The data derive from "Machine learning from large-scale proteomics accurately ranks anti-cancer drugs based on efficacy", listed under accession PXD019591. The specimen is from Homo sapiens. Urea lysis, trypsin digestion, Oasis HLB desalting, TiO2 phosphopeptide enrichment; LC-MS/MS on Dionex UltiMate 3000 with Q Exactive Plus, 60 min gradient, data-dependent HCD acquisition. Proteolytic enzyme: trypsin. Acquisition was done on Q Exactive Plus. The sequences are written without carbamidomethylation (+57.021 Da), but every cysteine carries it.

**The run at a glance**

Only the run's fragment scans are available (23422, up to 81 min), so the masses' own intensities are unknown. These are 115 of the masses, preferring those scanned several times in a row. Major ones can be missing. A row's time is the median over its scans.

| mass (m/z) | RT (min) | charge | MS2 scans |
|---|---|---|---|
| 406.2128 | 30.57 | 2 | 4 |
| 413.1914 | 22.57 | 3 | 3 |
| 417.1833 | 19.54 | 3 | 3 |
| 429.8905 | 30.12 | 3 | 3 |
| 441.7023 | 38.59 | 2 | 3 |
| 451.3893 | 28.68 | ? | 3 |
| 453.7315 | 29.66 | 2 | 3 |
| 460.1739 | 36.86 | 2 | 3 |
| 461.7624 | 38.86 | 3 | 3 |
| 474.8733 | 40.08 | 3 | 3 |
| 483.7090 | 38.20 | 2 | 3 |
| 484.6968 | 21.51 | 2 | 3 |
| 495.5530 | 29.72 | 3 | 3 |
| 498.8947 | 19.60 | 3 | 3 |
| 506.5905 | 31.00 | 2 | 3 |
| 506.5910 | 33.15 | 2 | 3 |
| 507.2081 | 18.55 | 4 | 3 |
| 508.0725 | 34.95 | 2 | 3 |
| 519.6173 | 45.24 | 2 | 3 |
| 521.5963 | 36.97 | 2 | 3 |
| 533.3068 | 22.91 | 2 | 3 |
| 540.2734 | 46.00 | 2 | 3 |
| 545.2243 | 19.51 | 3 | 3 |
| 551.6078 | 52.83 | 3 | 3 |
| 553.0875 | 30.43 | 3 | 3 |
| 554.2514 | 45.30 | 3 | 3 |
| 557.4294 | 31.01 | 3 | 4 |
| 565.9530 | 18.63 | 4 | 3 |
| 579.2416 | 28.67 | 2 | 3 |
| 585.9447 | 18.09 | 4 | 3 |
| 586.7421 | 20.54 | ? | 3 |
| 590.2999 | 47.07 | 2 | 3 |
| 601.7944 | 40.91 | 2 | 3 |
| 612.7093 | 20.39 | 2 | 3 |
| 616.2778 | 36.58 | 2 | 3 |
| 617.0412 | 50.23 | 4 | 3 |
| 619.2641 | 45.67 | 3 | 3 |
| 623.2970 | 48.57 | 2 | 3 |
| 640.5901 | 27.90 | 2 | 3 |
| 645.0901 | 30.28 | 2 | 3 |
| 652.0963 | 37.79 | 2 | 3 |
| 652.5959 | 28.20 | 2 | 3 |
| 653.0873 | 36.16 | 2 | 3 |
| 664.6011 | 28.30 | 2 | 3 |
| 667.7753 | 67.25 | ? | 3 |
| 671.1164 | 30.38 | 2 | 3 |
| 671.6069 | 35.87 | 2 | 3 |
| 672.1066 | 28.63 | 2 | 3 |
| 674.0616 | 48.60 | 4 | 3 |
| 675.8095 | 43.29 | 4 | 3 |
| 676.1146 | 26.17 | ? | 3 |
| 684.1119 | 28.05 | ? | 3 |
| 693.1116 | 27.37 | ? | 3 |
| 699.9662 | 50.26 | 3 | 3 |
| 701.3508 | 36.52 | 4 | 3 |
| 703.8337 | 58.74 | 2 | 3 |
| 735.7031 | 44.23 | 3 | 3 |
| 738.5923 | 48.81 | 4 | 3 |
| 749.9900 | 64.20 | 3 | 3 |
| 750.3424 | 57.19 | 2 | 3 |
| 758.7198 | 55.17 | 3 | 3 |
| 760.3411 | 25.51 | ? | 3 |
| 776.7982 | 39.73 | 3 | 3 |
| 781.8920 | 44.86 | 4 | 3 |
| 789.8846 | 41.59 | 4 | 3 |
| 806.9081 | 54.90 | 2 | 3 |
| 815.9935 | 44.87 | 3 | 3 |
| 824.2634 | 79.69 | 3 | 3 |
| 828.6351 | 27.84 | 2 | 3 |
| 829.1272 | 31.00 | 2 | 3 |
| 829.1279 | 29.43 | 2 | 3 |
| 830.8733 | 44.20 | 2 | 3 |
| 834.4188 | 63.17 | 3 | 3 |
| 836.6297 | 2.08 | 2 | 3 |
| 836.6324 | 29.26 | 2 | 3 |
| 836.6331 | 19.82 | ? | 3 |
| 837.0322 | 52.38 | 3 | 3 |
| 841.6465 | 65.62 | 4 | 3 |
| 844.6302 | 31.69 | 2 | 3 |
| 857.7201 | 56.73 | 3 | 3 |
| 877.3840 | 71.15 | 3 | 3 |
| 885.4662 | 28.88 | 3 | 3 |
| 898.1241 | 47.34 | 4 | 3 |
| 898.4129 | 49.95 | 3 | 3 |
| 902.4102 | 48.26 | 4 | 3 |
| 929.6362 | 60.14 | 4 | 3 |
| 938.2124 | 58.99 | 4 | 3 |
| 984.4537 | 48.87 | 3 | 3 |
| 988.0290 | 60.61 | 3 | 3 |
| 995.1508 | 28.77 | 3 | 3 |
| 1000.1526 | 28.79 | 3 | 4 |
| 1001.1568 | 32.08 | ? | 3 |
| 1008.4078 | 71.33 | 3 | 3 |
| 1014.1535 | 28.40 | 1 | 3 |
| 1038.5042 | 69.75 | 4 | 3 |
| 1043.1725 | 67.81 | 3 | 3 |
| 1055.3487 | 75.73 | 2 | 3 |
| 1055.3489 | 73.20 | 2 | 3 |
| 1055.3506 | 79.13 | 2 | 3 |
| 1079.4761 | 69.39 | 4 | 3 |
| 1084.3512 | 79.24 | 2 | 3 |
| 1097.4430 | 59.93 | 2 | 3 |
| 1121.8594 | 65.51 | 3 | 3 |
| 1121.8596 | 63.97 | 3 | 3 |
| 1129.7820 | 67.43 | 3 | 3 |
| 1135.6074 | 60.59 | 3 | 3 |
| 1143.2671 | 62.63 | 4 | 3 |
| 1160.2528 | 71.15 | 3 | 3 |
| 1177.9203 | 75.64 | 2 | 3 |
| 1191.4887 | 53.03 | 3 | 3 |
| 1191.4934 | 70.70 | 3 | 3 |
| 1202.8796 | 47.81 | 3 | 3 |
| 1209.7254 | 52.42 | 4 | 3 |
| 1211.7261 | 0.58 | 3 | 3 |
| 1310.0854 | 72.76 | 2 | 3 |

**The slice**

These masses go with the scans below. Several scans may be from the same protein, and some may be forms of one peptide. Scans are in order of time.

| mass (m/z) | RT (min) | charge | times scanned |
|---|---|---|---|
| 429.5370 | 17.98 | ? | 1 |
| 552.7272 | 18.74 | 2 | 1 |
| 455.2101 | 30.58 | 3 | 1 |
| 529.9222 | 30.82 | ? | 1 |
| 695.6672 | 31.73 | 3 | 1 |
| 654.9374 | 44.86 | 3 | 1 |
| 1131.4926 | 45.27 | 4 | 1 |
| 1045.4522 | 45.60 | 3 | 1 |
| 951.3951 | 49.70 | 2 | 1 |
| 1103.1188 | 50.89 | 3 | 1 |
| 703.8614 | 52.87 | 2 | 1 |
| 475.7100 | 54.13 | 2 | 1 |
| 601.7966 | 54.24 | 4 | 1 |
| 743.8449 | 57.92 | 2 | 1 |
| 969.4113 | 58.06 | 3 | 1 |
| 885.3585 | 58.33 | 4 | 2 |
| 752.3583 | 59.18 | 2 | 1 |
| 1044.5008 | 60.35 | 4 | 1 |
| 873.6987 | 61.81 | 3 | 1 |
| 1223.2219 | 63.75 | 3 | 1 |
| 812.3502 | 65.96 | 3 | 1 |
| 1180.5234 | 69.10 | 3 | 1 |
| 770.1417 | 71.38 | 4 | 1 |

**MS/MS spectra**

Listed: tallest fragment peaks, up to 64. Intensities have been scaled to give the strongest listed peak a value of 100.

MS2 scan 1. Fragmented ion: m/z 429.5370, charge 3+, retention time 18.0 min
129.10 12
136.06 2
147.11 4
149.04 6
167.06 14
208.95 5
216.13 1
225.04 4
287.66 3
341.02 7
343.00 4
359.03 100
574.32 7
Peak annotations: 147.11: y1 +K, 574.32: y6, 287.66: y6 2+, 216.13: b2 +KS, 129.10: y1-H2O
Peptide call: KSS(ph)DSKPGVSSK - 0.40 / KSSDS(ph)KPGVSSK - 0.30 / KS(ph)SDSKPGVSSK - 0.15

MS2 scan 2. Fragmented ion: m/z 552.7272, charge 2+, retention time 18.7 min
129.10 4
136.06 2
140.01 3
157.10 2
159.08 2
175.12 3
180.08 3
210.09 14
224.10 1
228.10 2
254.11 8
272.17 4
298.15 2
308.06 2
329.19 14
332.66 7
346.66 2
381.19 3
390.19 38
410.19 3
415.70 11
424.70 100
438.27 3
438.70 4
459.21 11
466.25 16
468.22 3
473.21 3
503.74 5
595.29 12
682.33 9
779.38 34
Peak annotations: 175.12: y1 +R, 272.17: y2 +P, 329.19: y3 +G, 466.25: y4 +H, 595.29: y5 +E, 298.15: y5 2+, 682.33: y6 +S, 779.38: y7 +P, 390.19: y7 2+, 159.08: b2 +AS, 332.66: y6-H2O 2+, 381.19: y7-H2O 2+, 424.70: y8-H3PO4 2+, 468.22: y9-H3PO4 2+, 228.10: b3-H3PO4, 308.06: b3-H2O, 503.74: precursor-H3PO4 2+
Peptide call: ASS(ph)PSEHGPR - 0.99

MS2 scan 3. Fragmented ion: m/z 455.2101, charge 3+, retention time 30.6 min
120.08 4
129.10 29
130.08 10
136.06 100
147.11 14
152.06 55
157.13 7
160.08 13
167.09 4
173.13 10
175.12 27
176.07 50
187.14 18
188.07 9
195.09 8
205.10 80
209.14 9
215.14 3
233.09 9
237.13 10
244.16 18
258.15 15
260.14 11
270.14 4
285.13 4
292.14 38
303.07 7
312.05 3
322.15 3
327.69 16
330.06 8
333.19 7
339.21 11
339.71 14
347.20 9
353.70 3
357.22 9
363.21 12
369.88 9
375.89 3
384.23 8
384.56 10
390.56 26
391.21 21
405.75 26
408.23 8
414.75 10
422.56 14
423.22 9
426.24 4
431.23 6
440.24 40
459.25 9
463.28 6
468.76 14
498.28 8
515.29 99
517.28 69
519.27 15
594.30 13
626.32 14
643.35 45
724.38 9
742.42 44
Peak annotations: 175.12: y1 +R, 347.20: y3 +TA, 515.29: y5 +PA, 258.15: y5 2+, 643.35: y6 +Q, 742.42: y7 +V, 440.24: y8 2+ +H, 468.76: y9 2+ +G, 517.28: y10 2+ +P, 626.32: y6-NH3, 431.23: y8-H2O 2+, 233.09: b2-H3PO4, 303.07: a2, 270.14: int. PAT, 292.14: int. PGH, 391.21: int. PGHV, 519.27: int. PGHVQ
Peptide call: S(ph)YPGHVQPATAR - 0.85 / SY(ph)PGHVQPATAR - 0.10

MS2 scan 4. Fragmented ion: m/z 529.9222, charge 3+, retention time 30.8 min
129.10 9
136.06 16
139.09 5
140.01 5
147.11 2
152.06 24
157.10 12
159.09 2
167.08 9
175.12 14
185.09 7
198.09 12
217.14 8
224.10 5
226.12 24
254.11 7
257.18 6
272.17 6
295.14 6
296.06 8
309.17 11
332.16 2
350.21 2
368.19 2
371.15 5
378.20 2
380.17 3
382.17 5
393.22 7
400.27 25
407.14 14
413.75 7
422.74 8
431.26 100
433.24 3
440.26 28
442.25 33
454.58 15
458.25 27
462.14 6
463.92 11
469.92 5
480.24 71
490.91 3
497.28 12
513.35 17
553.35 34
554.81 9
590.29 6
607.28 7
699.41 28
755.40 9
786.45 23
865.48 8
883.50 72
Peak annotations: 147.11: y1 +K, 400.27: y3 +PR, 513.35: y4 +L, 257.18: y4 2+, 699.41: y6 +GE, 350.21: y6 2+, 786.45: y7 +S, 883.50: y8 +P, 442.25: y8 2+, 554.81: y10 2+ +PQ, 296.06: b3 +AGS(ph), 129.10: y1-H2O, 865.48: y8-H2O, 433.24: y8-H2O 2+, 497.28: y9-H2O 2+, 198.09: b3-H3PO4, 295.14: b4-H3PO4, 382.17: b5-H3PO4, 462.14: b5-H2O, 607.28: b7-H3PO4, 371.15: int. PSGE
Peptide call: AGS(ph)PSPQPSGELPRK - 0.95

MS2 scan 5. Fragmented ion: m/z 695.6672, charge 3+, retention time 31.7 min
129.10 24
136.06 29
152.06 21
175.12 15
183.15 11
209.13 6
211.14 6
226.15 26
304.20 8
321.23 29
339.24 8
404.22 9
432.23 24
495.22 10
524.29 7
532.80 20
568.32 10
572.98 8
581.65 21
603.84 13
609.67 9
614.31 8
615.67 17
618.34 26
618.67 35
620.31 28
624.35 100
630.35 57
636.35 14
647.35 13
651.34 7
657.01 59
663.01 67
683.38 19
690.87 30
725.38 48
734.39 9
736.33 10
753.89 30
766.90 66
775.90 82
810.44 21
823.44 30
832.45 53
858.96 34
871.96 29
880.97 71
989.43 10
Peak annotations: 175.12: y1 +R, 404.22: y3 +TQ, 226.15: b2 +KP, 339.24: b3 +L, 532.80: y9-H3PO4 2+, 568.32: y10-H3PO4 2+, 647.35: y12-H3PO4 2+, 690.87: y13-H3PO4 2+, 734.39: y14-H3PO4 2+, 209.13: b2-NH3, 321.23: b3-H2O, 683.38: b7-H3PO4, 603.84: b12-H3PO4 2+, 663.01: precursor-H3PO4 3+
Peptide call: KPLT(ph)SSSAAPQRPIS(ph)TQR - 0.80 / KPLTS(ph)SSAAPQRPIS(ph)TQR - 0.10

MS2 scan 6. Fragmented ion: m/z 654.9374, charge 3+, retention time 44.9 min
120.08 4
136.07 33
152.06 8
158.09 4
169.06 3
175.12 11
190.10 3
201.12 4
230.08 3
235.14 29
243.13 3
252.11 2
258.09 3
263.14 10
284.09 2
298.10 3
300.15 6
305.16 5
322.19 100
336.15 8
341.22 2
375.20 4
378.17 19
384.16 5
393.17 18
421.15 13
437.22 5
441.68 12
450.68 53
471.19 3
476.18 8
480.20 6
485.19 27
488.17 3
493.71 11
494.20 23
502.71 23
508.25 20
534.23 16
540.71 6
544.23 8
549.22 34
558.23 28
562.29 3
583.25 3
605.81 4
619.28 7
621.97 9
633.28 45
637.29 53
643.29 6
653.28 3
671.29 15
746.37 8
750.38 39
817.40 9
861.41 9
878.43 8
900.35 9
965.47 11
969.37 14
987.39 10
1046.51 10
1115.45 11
Peak annotations: 175.12: y1 +R, 322.19: y2 +F, 437.22: y3 +D, 508.25: y4 +A, 637.29: y5 +E, 750.38: y6 +I, 878.43: y7 +Q, 965.47: y8 +S, 158.09: y1-NH3, 305.16: y2-NH3, 619.28: y5-H2O, 861.41: y7-NH3, 169.06: b2-H3PO4, 284.09: b3-H3PO4, 421.15: b4-H3PO4, 534.23: b5-H3PO4, 671.29: b6-H3PO4, 336.15: b6-H3PO4 2+, 393.17: b7-H3PO4 2+, 900.35: b8-H3PO4, 450.68: b8-H3PO4 2+, 987.39: b9-H3PO4, 494.20: b9-H3PO4 2+, 1115.45: b10-H3PO4, 558.23: b10-H3PO4 2+, 230.08: int. ND, 243.13: int. IE, 252.11: int. HN, 120.08: immonium F
Peptide call: (ac)-S(ph)GDHLHNDSQIEADFR - 0.99

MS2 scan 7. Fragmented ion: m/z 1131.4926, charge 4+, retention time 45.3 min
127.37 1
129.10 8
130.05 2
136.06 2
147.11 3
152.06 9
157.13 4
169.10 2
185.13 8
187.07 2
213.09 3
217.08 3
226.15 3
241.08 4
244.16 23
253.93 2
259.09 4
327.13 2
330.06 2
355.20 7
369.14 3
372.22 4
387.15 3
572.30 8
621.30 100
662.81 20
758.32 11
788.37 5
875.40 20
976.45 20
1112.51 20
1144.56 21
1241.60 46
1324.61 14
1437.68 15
Peak annotations: no assignments
Peptide call: unknown

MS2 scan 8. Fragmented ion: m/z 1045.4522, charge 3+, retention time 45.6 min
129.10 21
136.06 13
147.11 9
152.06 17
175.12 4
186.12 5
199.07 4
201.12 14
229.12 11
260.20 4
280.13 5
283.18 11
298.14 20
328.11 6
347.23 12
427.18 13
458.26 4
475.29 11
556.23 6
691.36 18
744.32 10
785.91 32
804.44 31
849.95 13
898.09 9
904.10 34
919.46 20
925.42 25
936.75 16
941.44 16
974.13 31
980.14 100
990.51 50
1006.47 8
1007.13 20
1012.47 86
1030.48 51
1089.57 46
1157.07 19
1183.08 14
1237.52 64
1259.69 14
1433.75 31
Peak annotations: 147.11: y1 +K, 260.20: y2 +L, 347.23: y3 +S, 475.29: y4 +Q, 691.36: y6 +SE, 804.44: y7 +L, 919.46: y8 +D, 990.51: y9 +A, 1089.57: y10 +V, 1259.69: y12 +GI, 1433.75: y14 +SS, 785.91: y15 2+ +H, 849.95: y16 2+ +K, 229.12: b2 +VE, 129.10: y1-H2O, 458.26: y4-NH3, 298.14: b3-H3PO4, 427.18: b4-H3PO4, 556.23: b5-H3PO4, 201.12: a2
Peptide call: VES(ph)EES(ph)GDEEGKKHSSGIVADLSEQSLK - 0.98

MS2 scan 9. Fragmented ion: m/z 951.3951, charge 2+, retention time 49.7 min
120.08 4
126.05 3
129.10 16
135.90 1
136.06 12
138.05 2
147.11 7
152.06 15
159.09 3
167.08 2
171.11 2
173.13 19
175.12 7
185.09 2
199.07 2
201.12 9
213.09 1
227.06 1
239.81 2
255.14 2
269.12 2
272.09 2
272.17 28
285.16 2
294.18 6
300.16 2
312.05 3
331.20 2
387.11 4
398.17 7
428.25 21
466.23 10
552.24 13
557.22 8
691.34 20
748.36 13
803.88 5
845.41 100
Peak annotations: 147.11: y1 +K, 294.18: y2 +F, 466.23: y4 +GD, 691.34: y7 +PGA, 748.36: y8 +G, 845.41: y9 +P, 201.12: b2 +SI, 129.10: y1-H2O, 173.13: a2, 171.11: int. GL, 185.09: int. DP-CO, 213.09: int. DP, 398.17: int. PGAGD, 120.08: immonium F
Peptide call: SISDSDS(ph)GLDPGPGAGDFK - 0.40 / SISDS(ph)DSGLDPGPGAGDFK - 0.30 / SIS(ph)DSDSGLDPGPGAGDFK - 0.20

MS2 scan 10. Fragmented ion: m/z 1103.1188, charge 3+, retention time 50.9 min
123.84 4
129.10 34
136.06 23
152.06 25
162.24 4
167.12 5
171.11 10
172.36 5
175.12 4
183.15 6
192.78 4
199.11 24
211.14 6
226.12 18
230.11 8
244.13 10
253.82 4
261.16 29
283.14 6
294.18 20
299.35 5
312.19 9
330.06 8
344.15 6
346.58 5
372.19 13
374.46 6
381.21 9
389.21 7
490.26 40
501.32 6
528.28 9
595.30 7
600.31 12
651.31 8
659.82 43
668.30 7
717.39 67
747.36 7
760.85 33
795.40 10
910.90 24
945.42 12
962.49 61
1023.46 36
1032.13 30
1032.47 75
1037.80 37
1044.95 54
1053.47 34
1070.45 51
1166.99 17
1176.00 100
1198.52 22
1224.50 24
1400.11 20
Peak annotations: 261.16: y2 +NK, 389.21: y3 +Q, 490.26: y4 +T, 717.39: y7 +GAV, 595.30: y11 2+, 659.82: y12 2+ +E, 760.85: y14 2+ +SD, 199.11: b2 +TP, 312.19: b3 +L, 129.10: y1-H2O, 244.13: y2-NH3, 372.19: y3-NH3, 651.31: y12-NH3 2+, 294.18: b3-H2O, 381.21: b4-H2O, 528.28: b5-H2O, 171.11: a2, 1070.45: precursor-H3PO4 3+
Peptide call: TPLSFTNPLHS(ph)DDS(ph)DSDERNSDGAVTQNK - 0.50 / TPLS(ph)FT(ph)NPLHSDDSDSDERNSDGAVTQNK - 0.20

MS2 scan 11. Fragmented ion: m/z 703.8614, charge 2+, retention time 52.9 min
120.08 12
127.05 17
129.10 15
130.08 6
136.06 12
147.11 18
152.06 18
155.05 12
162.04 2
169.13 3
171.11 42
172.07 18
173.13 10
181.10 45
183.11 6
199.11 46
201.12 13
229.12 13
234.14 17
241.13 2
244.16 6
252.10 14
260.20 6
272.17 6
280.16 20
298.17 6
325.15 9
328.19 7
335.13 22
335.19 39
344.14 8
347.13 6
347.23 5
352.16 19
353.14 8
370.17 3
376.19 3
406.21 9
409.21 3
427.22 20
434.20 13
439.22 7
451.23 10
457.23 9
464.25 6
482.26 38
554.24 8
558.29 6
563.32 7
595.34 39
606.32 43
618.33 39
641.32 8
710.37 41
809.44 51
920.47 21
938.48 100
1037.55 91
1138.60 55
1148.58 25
Peak annotations: 147.11: y1 +K, 234.14: y2 +S, 335.19: y3 +T, 482.26: y4 +F, 595.34: y5 +L, 710.37: y6 +D, 809.44: y7 +V, 938.48: y8 +E, 1037.55: y9 +V, 1138.60: y10 +T, 618.33: y11 2+ +P, 172.07: b2 +GN, 370.17: b4 +PT, 129.10: y1-H2O, 130.08: y1-NH3, 464.25: y4-H2O, 920.47: y8-H2O, 155.05: b2-NH3, 252.10: b3-NH3, 352.16: b4-H2O, 353.14: b4-NH3, 451.23: b5-H2O, 241.13: a3, 171.11: int. PT-CO, 173.13: int. TV-CO, 181.10: int. PT-H2O, 183.11: int. TV-H2O, 199.11: int. PT, 201.12: int. TV, 229.12: int. VE, 280.16: int. PTV-H2O, 298.17: int. PTV, 328.19: int. VEV, 344.14: int. EVD, 376.19: int. DLF, 427.22: int. PTVE, 457.23: int. EVDL, 641.32: int. PTVEVD, 120.08: immonium F
Peptide call: GNPTVEVDLFTSK - 0.99

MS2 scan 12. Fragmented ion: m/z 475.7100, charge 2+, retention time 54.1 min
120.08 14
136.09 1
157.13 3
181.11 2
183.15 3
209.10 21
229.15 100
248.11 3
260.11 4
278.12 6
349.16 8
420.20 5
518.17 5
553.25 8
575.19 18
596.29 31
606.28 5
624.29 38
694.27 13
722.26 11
Peak annotations: 229.15: y2 +PL, 209.10: b2 +HA, 518.17: b5 +S(ph)AA, 575.19: b6 +G, 722.26: b7 +F, 278.12: b3-H3PO4, 349.16: b4-H3PO4, 420.20: b5-H3PO4, 624.29: b7-H3PO4, 181.11: a2, 694.27: a7, 120.08: immonium F
Peptide call: HAS(ph)AAGFPL - 0.99

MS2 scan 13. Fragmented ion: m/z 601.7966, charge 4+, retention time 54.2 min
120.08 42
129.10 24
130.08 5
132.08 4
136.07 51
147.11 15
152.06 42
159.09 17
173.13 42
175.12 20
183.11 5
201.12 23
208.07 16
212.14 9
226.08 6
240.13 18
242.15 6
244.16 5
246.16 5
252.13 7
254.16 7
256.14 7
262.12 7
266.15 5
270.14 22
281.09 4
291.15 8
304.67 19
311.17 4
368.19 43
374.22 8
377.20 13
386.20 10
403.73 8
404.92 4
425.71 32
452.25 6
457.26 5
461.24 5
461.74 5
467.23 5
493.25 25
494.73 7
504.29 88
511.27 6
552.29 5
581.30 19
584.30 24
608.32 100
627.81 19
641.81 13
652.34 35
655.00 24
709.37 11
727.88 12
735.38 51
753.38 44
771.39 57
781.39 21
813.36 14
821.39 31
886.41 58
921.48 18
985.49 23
Peak annotations: 175.12: y1 +R, 246.16: y2 +A, 374.22: y3 +Q, 511.27: y4 +H, 256.14: y4 2+, 608.32: y5 +P, 304.67: y5 2+, 771.39: y6 +Y, 386.20: y6 2+, 886.41: y7 +D, 985.49: y8 +V, 493.25: y8 2+, 254.16: b2 +PR, 581.30: b5 +PTE, 291.15: b5 2+, 652.34: b6 +A, 753.38: b7 +T, 377.20: b7 2+, 584.30: y10-H3PO4 2+, 627.81: y11-H3PO4 2+, 727.88: y13-H3PO4 2+, 735.38: b7-H2O, 368.19: b7-H2O 2+, 921.48: b9-H2O, 461.24: b9-H2O 2+, 461.74: b9-NH3 2+, 173.13: int. TV-CO, 183.11: int. TV-H2O, 201.12: int. TV, 281.09: int. S(ph)L
Peptide call: PRPTEATVSLSS(ph)LVDYPHQAR - 0.70 / PRPTEATVSLS(ph)SLVDYPHQAR - 0.20 / PRPTEATVS(ph)LSSLVDYPHQAR - 0.05

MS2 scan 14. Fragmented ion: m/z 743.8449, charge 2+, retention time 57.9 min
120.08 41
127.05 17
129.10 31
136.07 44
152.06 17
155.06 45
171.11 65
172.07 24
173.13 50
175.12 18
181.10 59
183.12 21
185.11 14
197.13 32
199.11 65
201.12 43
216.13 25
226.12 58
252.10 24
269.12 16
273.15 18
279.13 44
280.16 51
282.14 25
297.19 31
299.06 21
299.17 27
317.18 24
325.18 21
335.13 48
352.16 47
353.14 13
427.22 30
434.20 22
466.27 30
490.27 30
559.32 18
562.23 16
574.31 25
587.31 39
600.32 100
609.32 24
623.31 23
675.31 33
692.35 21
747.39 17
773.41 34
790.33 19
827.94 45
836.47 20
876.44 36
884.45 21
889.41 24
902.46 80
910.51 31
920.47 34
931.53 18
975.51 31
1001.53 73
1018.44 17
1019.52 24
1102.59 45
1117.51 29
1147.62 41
Relative to scan 11, this peptide measures about 79.97 Da heavier. The peaks in common include scan 11's b2. Shifted by that mass: scan 11's y4 to 562.23, y5 to 675.31, y6 to 790.33, y7 to 889.41, y8 to 1018.44.
Peak annotations: 562.23: y4, 675.31: y5 +L, 790.33: y6 +D, 889.41: y7 +V, 1018.44: y8 +E, 1117.51: y9 +V, 172.07: b2 +GN, 269.12: b3 +P, 129.10: y1-H2O, 216.13: y2-H3PO4, 317.18: y3-H3PO4, 692.35: y6-H3PO4, 920.47: y8-H3PO4, 1019.52: y9-H3PO4, 609.32: y11-H3PO4 2+, 252.10: b3-NH3, 352.16: b4-H2O, 353.14: b4-NH3, 427.22: int. PTVE, 120.08: immonium F
Peptide call: GNPTVEVDLFTS(ph)K - 0.90 / GNPTVEVDLFT(ph)SK - 0.05

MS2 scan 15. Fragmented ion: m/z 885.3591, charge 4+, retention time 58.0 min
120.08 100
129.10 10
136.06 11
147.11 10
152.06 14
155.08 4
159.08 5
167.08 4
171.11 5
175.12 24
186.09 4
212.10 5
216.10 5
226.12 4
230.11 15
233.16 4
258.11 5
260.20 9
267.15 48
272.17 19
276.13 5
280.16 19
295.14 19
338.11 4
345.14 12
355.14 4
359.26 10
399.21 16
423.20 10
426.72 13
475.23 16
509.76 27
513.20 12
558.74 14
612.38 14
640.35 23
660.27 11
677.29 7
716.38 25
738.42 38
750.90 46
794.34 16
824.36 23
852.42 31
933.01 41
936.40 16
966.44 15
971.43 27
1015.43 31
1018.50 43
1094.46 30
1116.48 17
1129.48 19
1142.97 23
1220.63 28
Peak annotations: 175.12: y1 +R, 399.21: y3 +SH, 640.35: y5 +QI, 852.42: y7 +PD, 426.72: y7 2+, 1116.48: y9 +PS(ph), 558.74: y9 2+, 295.14: b2 +FF, 423.20: b3 +Q, 824.36: b7, 971.43: b8 +F, 1018.50: y9-H3PO4, 509.76: y9-H3PO4 2+, 267.15: a2, 159.08: int. AS, 186.09: int. QG, 212.10: int. ASA-H2O, 216.10: int. SQ, 230.11: int. ASA, 258.11: int. QE, 276.13: int. FQ, 345.14: int. SQE, 120.08: immonium F
Peptide call: FFQGSQEFLAS(ph)ASASAERSCT(ph)PS(ph)PDQISHR - 0.10 / FFQGSQEFLAS(ph)ASAS(ph)AERSCTPS(ph)PDQISHR - 0.10 / FFQGSQEFLAS(ph)ASASAERS(ph)CTPS(ph)PDQISHR - 0.10 / FFQGSQEFLASAS(ph)ASAERSCT(ph)PS(ph)PDQISHR - 0.10

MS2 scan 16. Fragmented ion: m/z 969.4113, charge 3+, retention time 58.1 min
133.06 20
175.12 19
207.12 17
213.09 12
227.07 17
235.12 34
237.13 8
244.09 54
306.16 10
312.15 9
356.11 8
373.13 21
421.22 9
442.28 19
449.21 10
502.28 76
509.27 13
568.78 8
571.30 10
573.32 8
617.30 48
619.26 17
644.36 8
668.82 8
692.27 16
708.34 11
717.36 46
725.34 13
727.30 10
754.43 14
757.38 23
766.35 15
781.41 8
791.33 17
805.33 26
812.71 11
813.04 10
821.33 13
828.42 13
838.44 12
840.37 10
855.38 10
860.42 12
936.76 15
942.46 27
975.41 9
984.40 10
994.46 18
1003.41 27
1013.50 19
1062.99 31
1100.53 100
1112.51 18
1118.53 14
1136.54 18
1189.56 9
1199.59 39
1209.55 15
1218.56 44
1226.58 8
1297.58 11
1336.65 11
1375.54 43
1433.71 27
Peak annotations: 175.12: y1 +R, 306.16: y2 +M, 502.28: y4 +PV, 1297.58: y11, 766.35: y13 2+ +PH, 244.09: b2 +DQ, 373.13: b3 +E, 821.33: b7, 984.40: b8 +Y, 1375.54: b11 +DFE, 805.33: b13 2+ +PH, 571.30: y5-H3PO4, 757.38: y6-H3PO4, 828.42: y7-H3PO4, 942.46: y8-H3PO4, 1013.50: y9-H3PO4, 1100.53: y10-H3PO4, 1199.59: y11-H3PO4, 1336.65: y12-H3PO4, 1433.71: y13-H3PO4, 717.36: y13-H3PO4 2+, 994.46: y17-H3PO4 2+, 1062.99: y18-H3PO4 2+, 1112.51: y19-H3PO4 2+, 1218.56: y21-H3PO4 2+, 227.07: b2-NH3, 356.11: b3-NH3, 207.12: int. PH-CO, 213.09: int. PD, 235.12: int. PH, 237.13: int. VH, 312.15: int. PDV, 421.22: int. PHVS, 449.21: int. PDVH, 727.30: int. PDVHYD
Peptide call: DQEPDVHYDFEPHVSANAWS(ph)PVMR - 0.99

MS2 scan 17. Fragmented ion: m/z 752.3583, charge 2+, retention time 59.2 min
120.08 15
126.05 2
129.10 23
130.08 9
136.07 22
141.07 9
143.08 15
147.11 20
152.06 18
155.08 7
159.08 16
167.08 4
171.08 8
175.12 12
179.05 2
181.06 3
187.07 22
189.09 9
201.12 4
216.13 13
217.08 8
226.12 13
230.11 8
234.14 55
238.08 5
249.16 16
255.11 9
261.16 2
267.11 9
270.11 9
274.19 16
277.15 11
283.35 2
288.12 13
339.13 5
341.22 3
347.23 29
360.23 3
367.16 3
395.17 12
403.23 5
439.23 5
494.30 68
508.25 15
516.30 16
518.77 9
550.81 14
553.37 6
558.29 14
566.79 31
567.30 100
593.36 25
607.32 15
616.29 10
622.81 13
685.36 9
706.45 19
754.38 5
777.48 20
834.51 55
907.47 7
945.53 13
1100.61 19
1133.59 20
Peak annotations: 147.11: y1 +K, 234.14: y2 +S, 347.23: y3 +L, 494.30: y4 +F, 593.36: y5 +V, 706.45: y6 +L, 777.48: y7 +A, 834.51: y8 +G, 187.07: b2 +AD, 288.12: b3 +T, 129.10: y1-H2O, 216.13: y2-H2O, 945.53: y9-NH3, 516.30: y10-H3PO4 2+, 270.11: b3-H2O, 171.08: int. TS-H2O, 189.09: int. TS, 201.12: int. LS, 217.08: int. DT, 261.16: int. FL, 341.22: int. GALV, 360.23: int. LVF, 120.08: immonium F
Peptide call: ADTSS(ph)QGALVFLSK - 0.60 / ADTS(ph)SQGALVFLSK - 0.35

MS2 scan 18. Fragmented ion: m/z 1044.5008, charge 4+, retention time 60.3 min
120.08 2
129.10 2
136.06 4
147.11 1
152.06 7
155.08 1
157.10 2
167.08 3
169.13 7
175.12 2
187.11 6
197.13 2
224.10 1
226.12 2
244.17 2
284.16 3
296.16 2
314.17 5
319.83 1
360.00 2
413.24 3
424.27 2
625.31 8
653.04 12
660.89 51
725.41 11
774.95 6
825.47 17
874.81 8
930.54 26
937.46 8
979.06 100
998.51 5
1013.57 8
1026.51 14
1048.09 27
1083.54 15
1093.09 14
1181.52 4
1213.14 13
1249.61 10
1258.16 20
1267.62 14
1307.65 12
Peak annotations: 175.12: y1 +R, 660.89: y12 2+, 725.41: y13 2+ +E, 774.95: y14 2+ +V, 825.47: y15 2+ +T, 930.54: y17 2+ +PL, 979.06: y18 2+ +P, 653.04: y18 3+, 1307.65: y24 2+, 937.46: y26 3+ +PV, 424.27: b4, 1013.57: y19-H3PO4 2+, 1026.51: b10-H3PO4, 1083.54: b11-H3PO4, 1267.62: b13-H3PO4, 155.08: int. GP, 169.13: int. PV-CO, 187.11: int. VS, 197.13: int. PV, 284.16: int. SPV, 120.08: immonium F
Peptide call: RGPLS(ph)QNGSFGPSPVSGGECS(ph)PPLTVEPPVRPLSATLNR - 0.50 / RGPLSQNGS(ph)FGPSPVSGGECS(ph)PPLTVEPPVRPLSATLNR - 0.35

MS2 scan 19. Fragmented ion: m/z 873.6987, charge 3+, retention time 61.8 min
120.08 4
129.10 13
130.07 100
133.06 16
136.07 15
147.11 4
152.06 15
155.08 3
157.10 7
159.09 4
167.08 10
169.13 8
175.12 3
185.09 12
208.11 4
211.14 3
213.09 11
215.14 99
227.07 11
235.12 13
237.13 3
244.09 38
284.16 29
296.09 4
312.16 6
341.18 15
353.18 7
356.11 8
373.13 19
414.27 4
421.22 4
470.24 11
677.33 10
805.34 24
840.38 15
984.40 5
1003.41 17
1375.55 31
Relative to scan 16, the neutral mass is about 287.14 Da lighter. Shared peaks include that scan's b2, b3, b8, b11 and b13 2+. Moved by the same mass: that scan's y4 to 215.14 (y2 here).
Peak annotations: 215.14: y2 +PV, 244.09: b2 +DQ, 373.13: b3 +E, 984.40: b8, 1375.55: b11 +DFE, 805.34: b13 2+ +PH, 284.16: y3-H3PO4, 470.24: y4-H3PO4, 227.07: b2-NH3, 356.11: b3-NH3, 185.09: int. PD-CO, 213.09: int. PD, 235.12: int. PH, 237.13: int. VH, 312.16: int. PDV, 421.22: int. PHVS, 120.08: immonium F, 159.09: immonium W
Peptide call: DQEPDVHYDFEPHVSANAWS(ph)PV - 0.85

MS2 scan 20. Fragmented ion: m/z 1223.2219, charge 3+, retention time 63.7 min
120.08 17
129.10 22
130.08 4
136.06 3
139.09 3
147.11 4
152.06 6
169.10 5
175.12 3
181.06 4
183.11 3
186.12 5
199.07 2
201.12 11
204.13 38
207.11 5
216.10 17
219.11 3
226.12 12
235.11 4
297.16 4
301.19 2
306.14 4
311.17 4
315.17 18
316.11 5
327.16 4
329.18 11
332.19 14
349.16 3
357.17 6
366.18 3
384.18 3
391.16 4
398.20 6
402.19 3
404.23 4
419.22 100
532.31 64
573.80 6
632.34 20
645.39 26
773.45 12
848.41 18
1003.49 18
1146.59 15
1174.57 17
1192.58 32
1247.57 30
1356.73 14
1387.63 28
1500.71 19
Peak annotations: 147.11: y1 +K, 204.13: y2 +G, 332.19: y3 +Q, 419.22: y4 +S, 532.31: y5 +L, 645.39: y6 +I, 773.45: y7 +Q, 1003.49: y9 +DD, 1247.57: y11 +DE, 404.23: b3 +KFQ, 632.34: b5 +DL, 848.41: b7 +SE, 1192.58: b11, 129.10: y1-H2O, 186.12: y2-H2O, 315.17: y3-NH3, 402.19: y4-NH3, 1387.63: y13-H3PO4, 1500.71: y14-H3PO4, 1174.57: b11-H2O, 183.11: int. LS-H2O, 201.12: int. LS, 207.11: int. SF-CO, 216.10: int. SQ, 219.11: int. FA, 235.11: int. SF, 306.14: int. SFA, 311.17: int. ISQ-H2O, 316.11: int. AED, 329.18: int. ISQ, 357.17: int. QDL, 391.16: int. FQD, 120.08: immonium F
Peptide call: KFQDLSEGSSISQLSFAEDIS(ph)ADEDDQILSQGK - 0.85

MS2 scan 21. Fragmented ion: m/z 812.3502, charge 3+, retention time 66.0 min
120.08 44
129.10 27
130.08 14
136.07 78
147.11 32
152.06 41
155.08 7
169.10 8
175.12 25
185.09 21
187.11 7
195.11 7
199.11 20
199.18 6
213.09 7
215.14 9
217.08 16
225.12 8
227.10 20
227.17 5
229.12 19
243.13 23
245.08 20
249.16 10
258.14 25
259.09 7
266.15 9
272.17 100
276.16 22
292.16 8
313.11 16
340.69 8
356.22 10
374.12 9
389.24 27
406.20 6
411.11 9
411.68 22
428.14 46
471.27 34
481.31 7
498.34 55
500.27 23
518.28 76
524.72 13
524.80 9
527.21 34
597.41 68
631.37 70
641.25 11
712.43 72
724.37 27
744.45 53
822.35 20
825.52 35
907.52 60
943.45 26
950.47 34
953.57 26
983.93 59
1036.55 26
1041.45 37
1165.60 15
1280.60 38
Peak annotations: 147.11: y1 +K, 276.16: y2 +E, 389.24: y3 +L, 518.28: y4 +E, 631.37: y5 +I, 744.45: y6 +L, 907.52: y7 +Y, 1036.55: y8 +E, 1165.60: y9 +E, 1280.60: y10 +D, 129.10: y1-H2O, 130.08: y1-NH3, 258.14: y2-H2O, 500.27: y4-H2O, 313.11: b3-H3PO4, 428.14: b4-H3PO4, 527.21: b5-H3PO4, 641.25: b6-H3PO4, 356.22: int. LIE, 374.12: int. DEE, 406.20: int. EYL, 136.07: immonium Y
Peptide call: S(ph)NEDVNSSELDEEYLIELEK - 0.95

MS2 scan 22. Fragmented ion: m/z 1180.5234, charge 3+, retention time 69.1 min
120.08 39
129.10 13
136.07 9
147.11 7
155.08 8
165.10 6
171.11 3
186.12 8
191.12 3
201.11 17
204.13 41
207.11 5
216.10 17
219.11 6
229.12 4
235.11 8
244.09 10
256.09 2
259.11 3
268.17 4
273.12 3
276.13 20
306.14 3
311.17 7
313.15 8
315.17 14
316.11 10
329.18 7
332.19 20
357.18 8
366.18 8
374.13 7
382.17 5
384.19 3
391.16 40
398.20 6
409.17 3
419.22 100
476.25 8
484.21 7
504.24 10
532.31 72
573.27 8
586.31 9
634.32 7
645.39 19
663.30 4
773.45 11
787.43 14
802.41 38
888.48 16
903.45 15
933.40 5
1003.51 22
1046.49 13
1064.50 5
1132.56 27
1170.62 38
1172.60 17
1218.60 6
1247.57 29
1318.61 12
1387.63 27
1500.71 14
Compared with scan 20, the neutral mass is about 128.10 Da lighter. The peaks in common include scan 20's y2, y3, y4, y5, y6, y7, y9 and y11. Moved by the same mass: scan 20's b3 to 276.13 (b2 here), b5 to 504.24 (b4 here), b11 to 1064.50 (b10 here).
Peak annotations: 147.11: y1 +K, 204.13: y2 +G, 332.19: y3 +Q, 419.22: y4 +S, 532.31: y5 +L, 645.39: y6 +I, 773.45: y7 +Q, 888.48: y8 +D, 1003.51: y9 +D, 1132.56: y10 +E, 1247.57: y11 +D, 1318.61: y12 +A, 276.13: b2 +FQ, 391.16: b3 +D, 504.24: b4 +L, 1064.50: b10, 129.10: y1-H2O, 186.12: y2-H2O, 315.17: y3-NH3, 201.11: y4-H2O 2+, 1387.63: y13-H3PO4, 1500.71: y14-H3PO4, 259.11: b2-NH3, 374.13: b3-NH3, 573.27: b5-H2O, 933.40: b9-H2O, 476.25: a4, 191.12: int. FA-CO, 207.11: int. SF-CO, 216.10: int. SQ, 219.11: int. FA, 229.12: int. DL, 235.11: int. SF, 244.09: int. QD, 273.12: int. SQG, 306.14: int. SFA, 311.17: int. ISQ-H2O, 316.11: int. AED, 329.18: int. ISQ, 357.18: int. QDL, 120.08: immonium F
Peptide call: FQDLSEGSSISQLSFAEDIS(ph)ADEDDQILSQGK - 0.98

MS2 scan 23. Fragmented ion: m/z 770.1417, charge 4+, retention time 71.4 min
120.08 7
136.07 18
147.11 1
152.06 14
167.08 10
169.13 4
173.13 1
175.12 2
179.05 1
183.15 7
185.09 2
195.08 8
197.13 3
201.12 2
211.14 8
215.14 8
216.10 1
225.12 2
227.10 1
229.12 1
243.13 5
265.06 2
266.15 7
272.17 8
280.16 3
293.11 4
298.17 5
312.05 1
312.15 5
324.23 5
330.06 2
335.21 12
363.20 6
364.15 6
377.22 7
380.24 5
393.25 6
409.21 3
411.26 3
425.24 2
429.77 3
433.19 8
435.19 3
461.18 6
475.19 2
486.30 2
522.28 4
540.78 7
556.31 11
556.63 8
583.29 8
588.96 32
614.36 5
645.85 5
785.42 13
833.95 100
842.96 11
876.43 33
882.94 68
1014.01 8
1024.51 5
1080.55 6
Peak annotations: 175.12: y1 +R, 272.17: y2 +P, 486.30: y4 +TL, 614.36: y5 +Q, 1080.55: y9, 540.78: y9 2+, 645.85: y11 2+ +PI, 882.94: y15 2+, 588.96: y15 3+, 243.13: b2 +EL, 363.20: y6-NH3 2+, 785.42: y14-H3PO4 2+, 833.95: y15-H3PO4 2+, 225.12: b2-H2O, 312.15: b3-H3PO4, 409.21: b4-H3PO4, 215.14: a2, 167.08: int. PS-H2O, 169.13: int. PV-CO, 173.13: int. IS-CO, 183.15: int. PL-CO, 185.09: int. PS, 197.13: int. PV, 201.12: int. IS, 211.14: int. PL, 265.06: int. S(ph)P, 280.16: int. SLP-H2O, 298.17: int. SLP, 324.23: int. PLI, 411.26: int. PLIS, 475.19: int. PPLS(ph)
Peptide call: ELS(ph)PLISLPSPVPPLS(ph)PIHSNQQTLPR - 0.75 / ELSPLIS(ph)LPSPVPPLS(ph)PIHSNQQTLPR - 0.15 / ELSPLISLPS(ph)PVPPLS(ph)PIHSNQQTLPR - 0.10

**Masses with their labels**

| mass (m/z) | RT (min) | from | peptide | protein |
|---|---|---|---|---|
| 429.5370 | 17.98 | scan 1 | KSS(ph)DSKPGVSSK (site uncertain) | NUFIP2 |
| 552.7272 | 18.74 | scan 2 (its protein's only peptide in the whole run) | ASS(ph)PSEHGPR | TREX1 (rests on one peptide) |
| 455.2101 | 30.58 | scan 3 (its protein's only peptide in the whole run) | S(ph)YPGHVQPATAR (site uncertain) | HOOK3 (rests on one peptide) |
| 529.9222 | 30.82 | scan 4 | AGS(ph)PSPQPSGELPRK | ARHGAP45 |
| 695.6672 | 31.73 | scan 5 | KPLT(ph)SSSAAPQRPIS(ph)TQR (site uncertain) | MAPRE1 |
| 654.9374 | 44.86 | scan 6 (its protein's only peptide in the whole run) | (ac)-S(ph)GDHLHNDSQIEADFR | TOP1 (rests on one peptide) |
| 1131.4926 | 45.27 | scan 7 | unknown | - |
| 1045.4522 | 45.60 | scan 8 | VES(ph)EES(ph)GDEEGKKHSSGIVADLSEQSLK | PPP1R7 |
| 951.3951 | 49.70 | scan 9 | SISDSDS(ph)GLDPGPGAGDFK (site uncertain) | ARHGAP45 |
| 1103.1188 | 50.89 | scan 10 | TPLSFTNPLHS(ph)DDS(ph)DSDERNSDGAVTQNK (uncertain) | PTPN12, if the peptide is right |
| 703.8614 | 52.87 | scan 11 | GNPTVEVDLFTSK | ENO1 |
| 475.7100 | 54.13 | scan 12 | HAS(ph)AAGFPL | ARHGAP45 |
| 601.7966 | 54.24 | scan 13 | PRPTEATVSLSS(ph)LVDYPHQAR (site uncertain) | ARHGAP45 |
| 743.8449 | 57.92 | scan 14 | GNPTVEVDLFTS(ph)K (site uncertain) | ENO1 |
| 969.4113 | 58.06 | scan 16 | DQEPDVHYDFEPHVSANAWS(ph)PVMR | ARHGAP45 |
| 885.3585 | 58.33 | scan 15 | FFQGSQEFLAS(ph)ASASAERSCT(ph)PS(ph)PDQISHR (only a guess) | ZC3HAV1, if the peptide is right |
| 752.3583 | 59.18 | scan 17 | ADTSS(ph)QGALVFLSK (site uncertain) | NUFIP2 |
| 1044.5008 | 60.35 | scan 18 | RGPLS(ph)QNGSFGPSPVSGGECS(ph)PPLTVEPPVRPLSATLNR (site uncertain) | MIA3 |
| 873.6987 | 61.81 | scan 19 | DQEPDVHYDFEPHVSANAWS(ph)PV | ARHGAP45 |
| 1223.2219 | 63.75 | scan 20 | KFQDLSEGSSISQLSFAEDIS(ph)ADEDDQILSQGK | RRP1B |
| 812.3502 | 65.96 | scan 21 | S(ph)NEDVNSSELDEEYLIELEK | TTC1 |
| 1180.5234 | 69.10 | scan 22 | FQDLSEGSSISQLSFAEDIS(ph)ADEDDQILSQGK | RRP1B |
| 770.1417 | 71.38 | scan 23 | ELS(ph)PLISLPSPVPPLS(ph)PIHSNQQTLPR (site uncertain) | AFF1 (or a close relative) |

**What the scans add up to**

- Scans 1 and 17: 2 peptides of FMR1-interacting protein NUFIP2 (NUFIP2, Q7Z417). These scans cover residues 302-313 and 604-617 of its 695 residues.
- Scans 4, 9, 12, 13, 16 and 19: 6 peptides of Rho GTPase-activating protein 45 (ARHGAP45, Q92619). These scans cover residues 21-35, 71-79, 550-573, 623-641 and 941-961 of its 1136 residues.
- Scans 20 and 22: 2 peptides of Ribosomal RNA processing protein 1 homolog B (RRP1B, Q14684). These scans cover residues 330-362 of its 758 residues.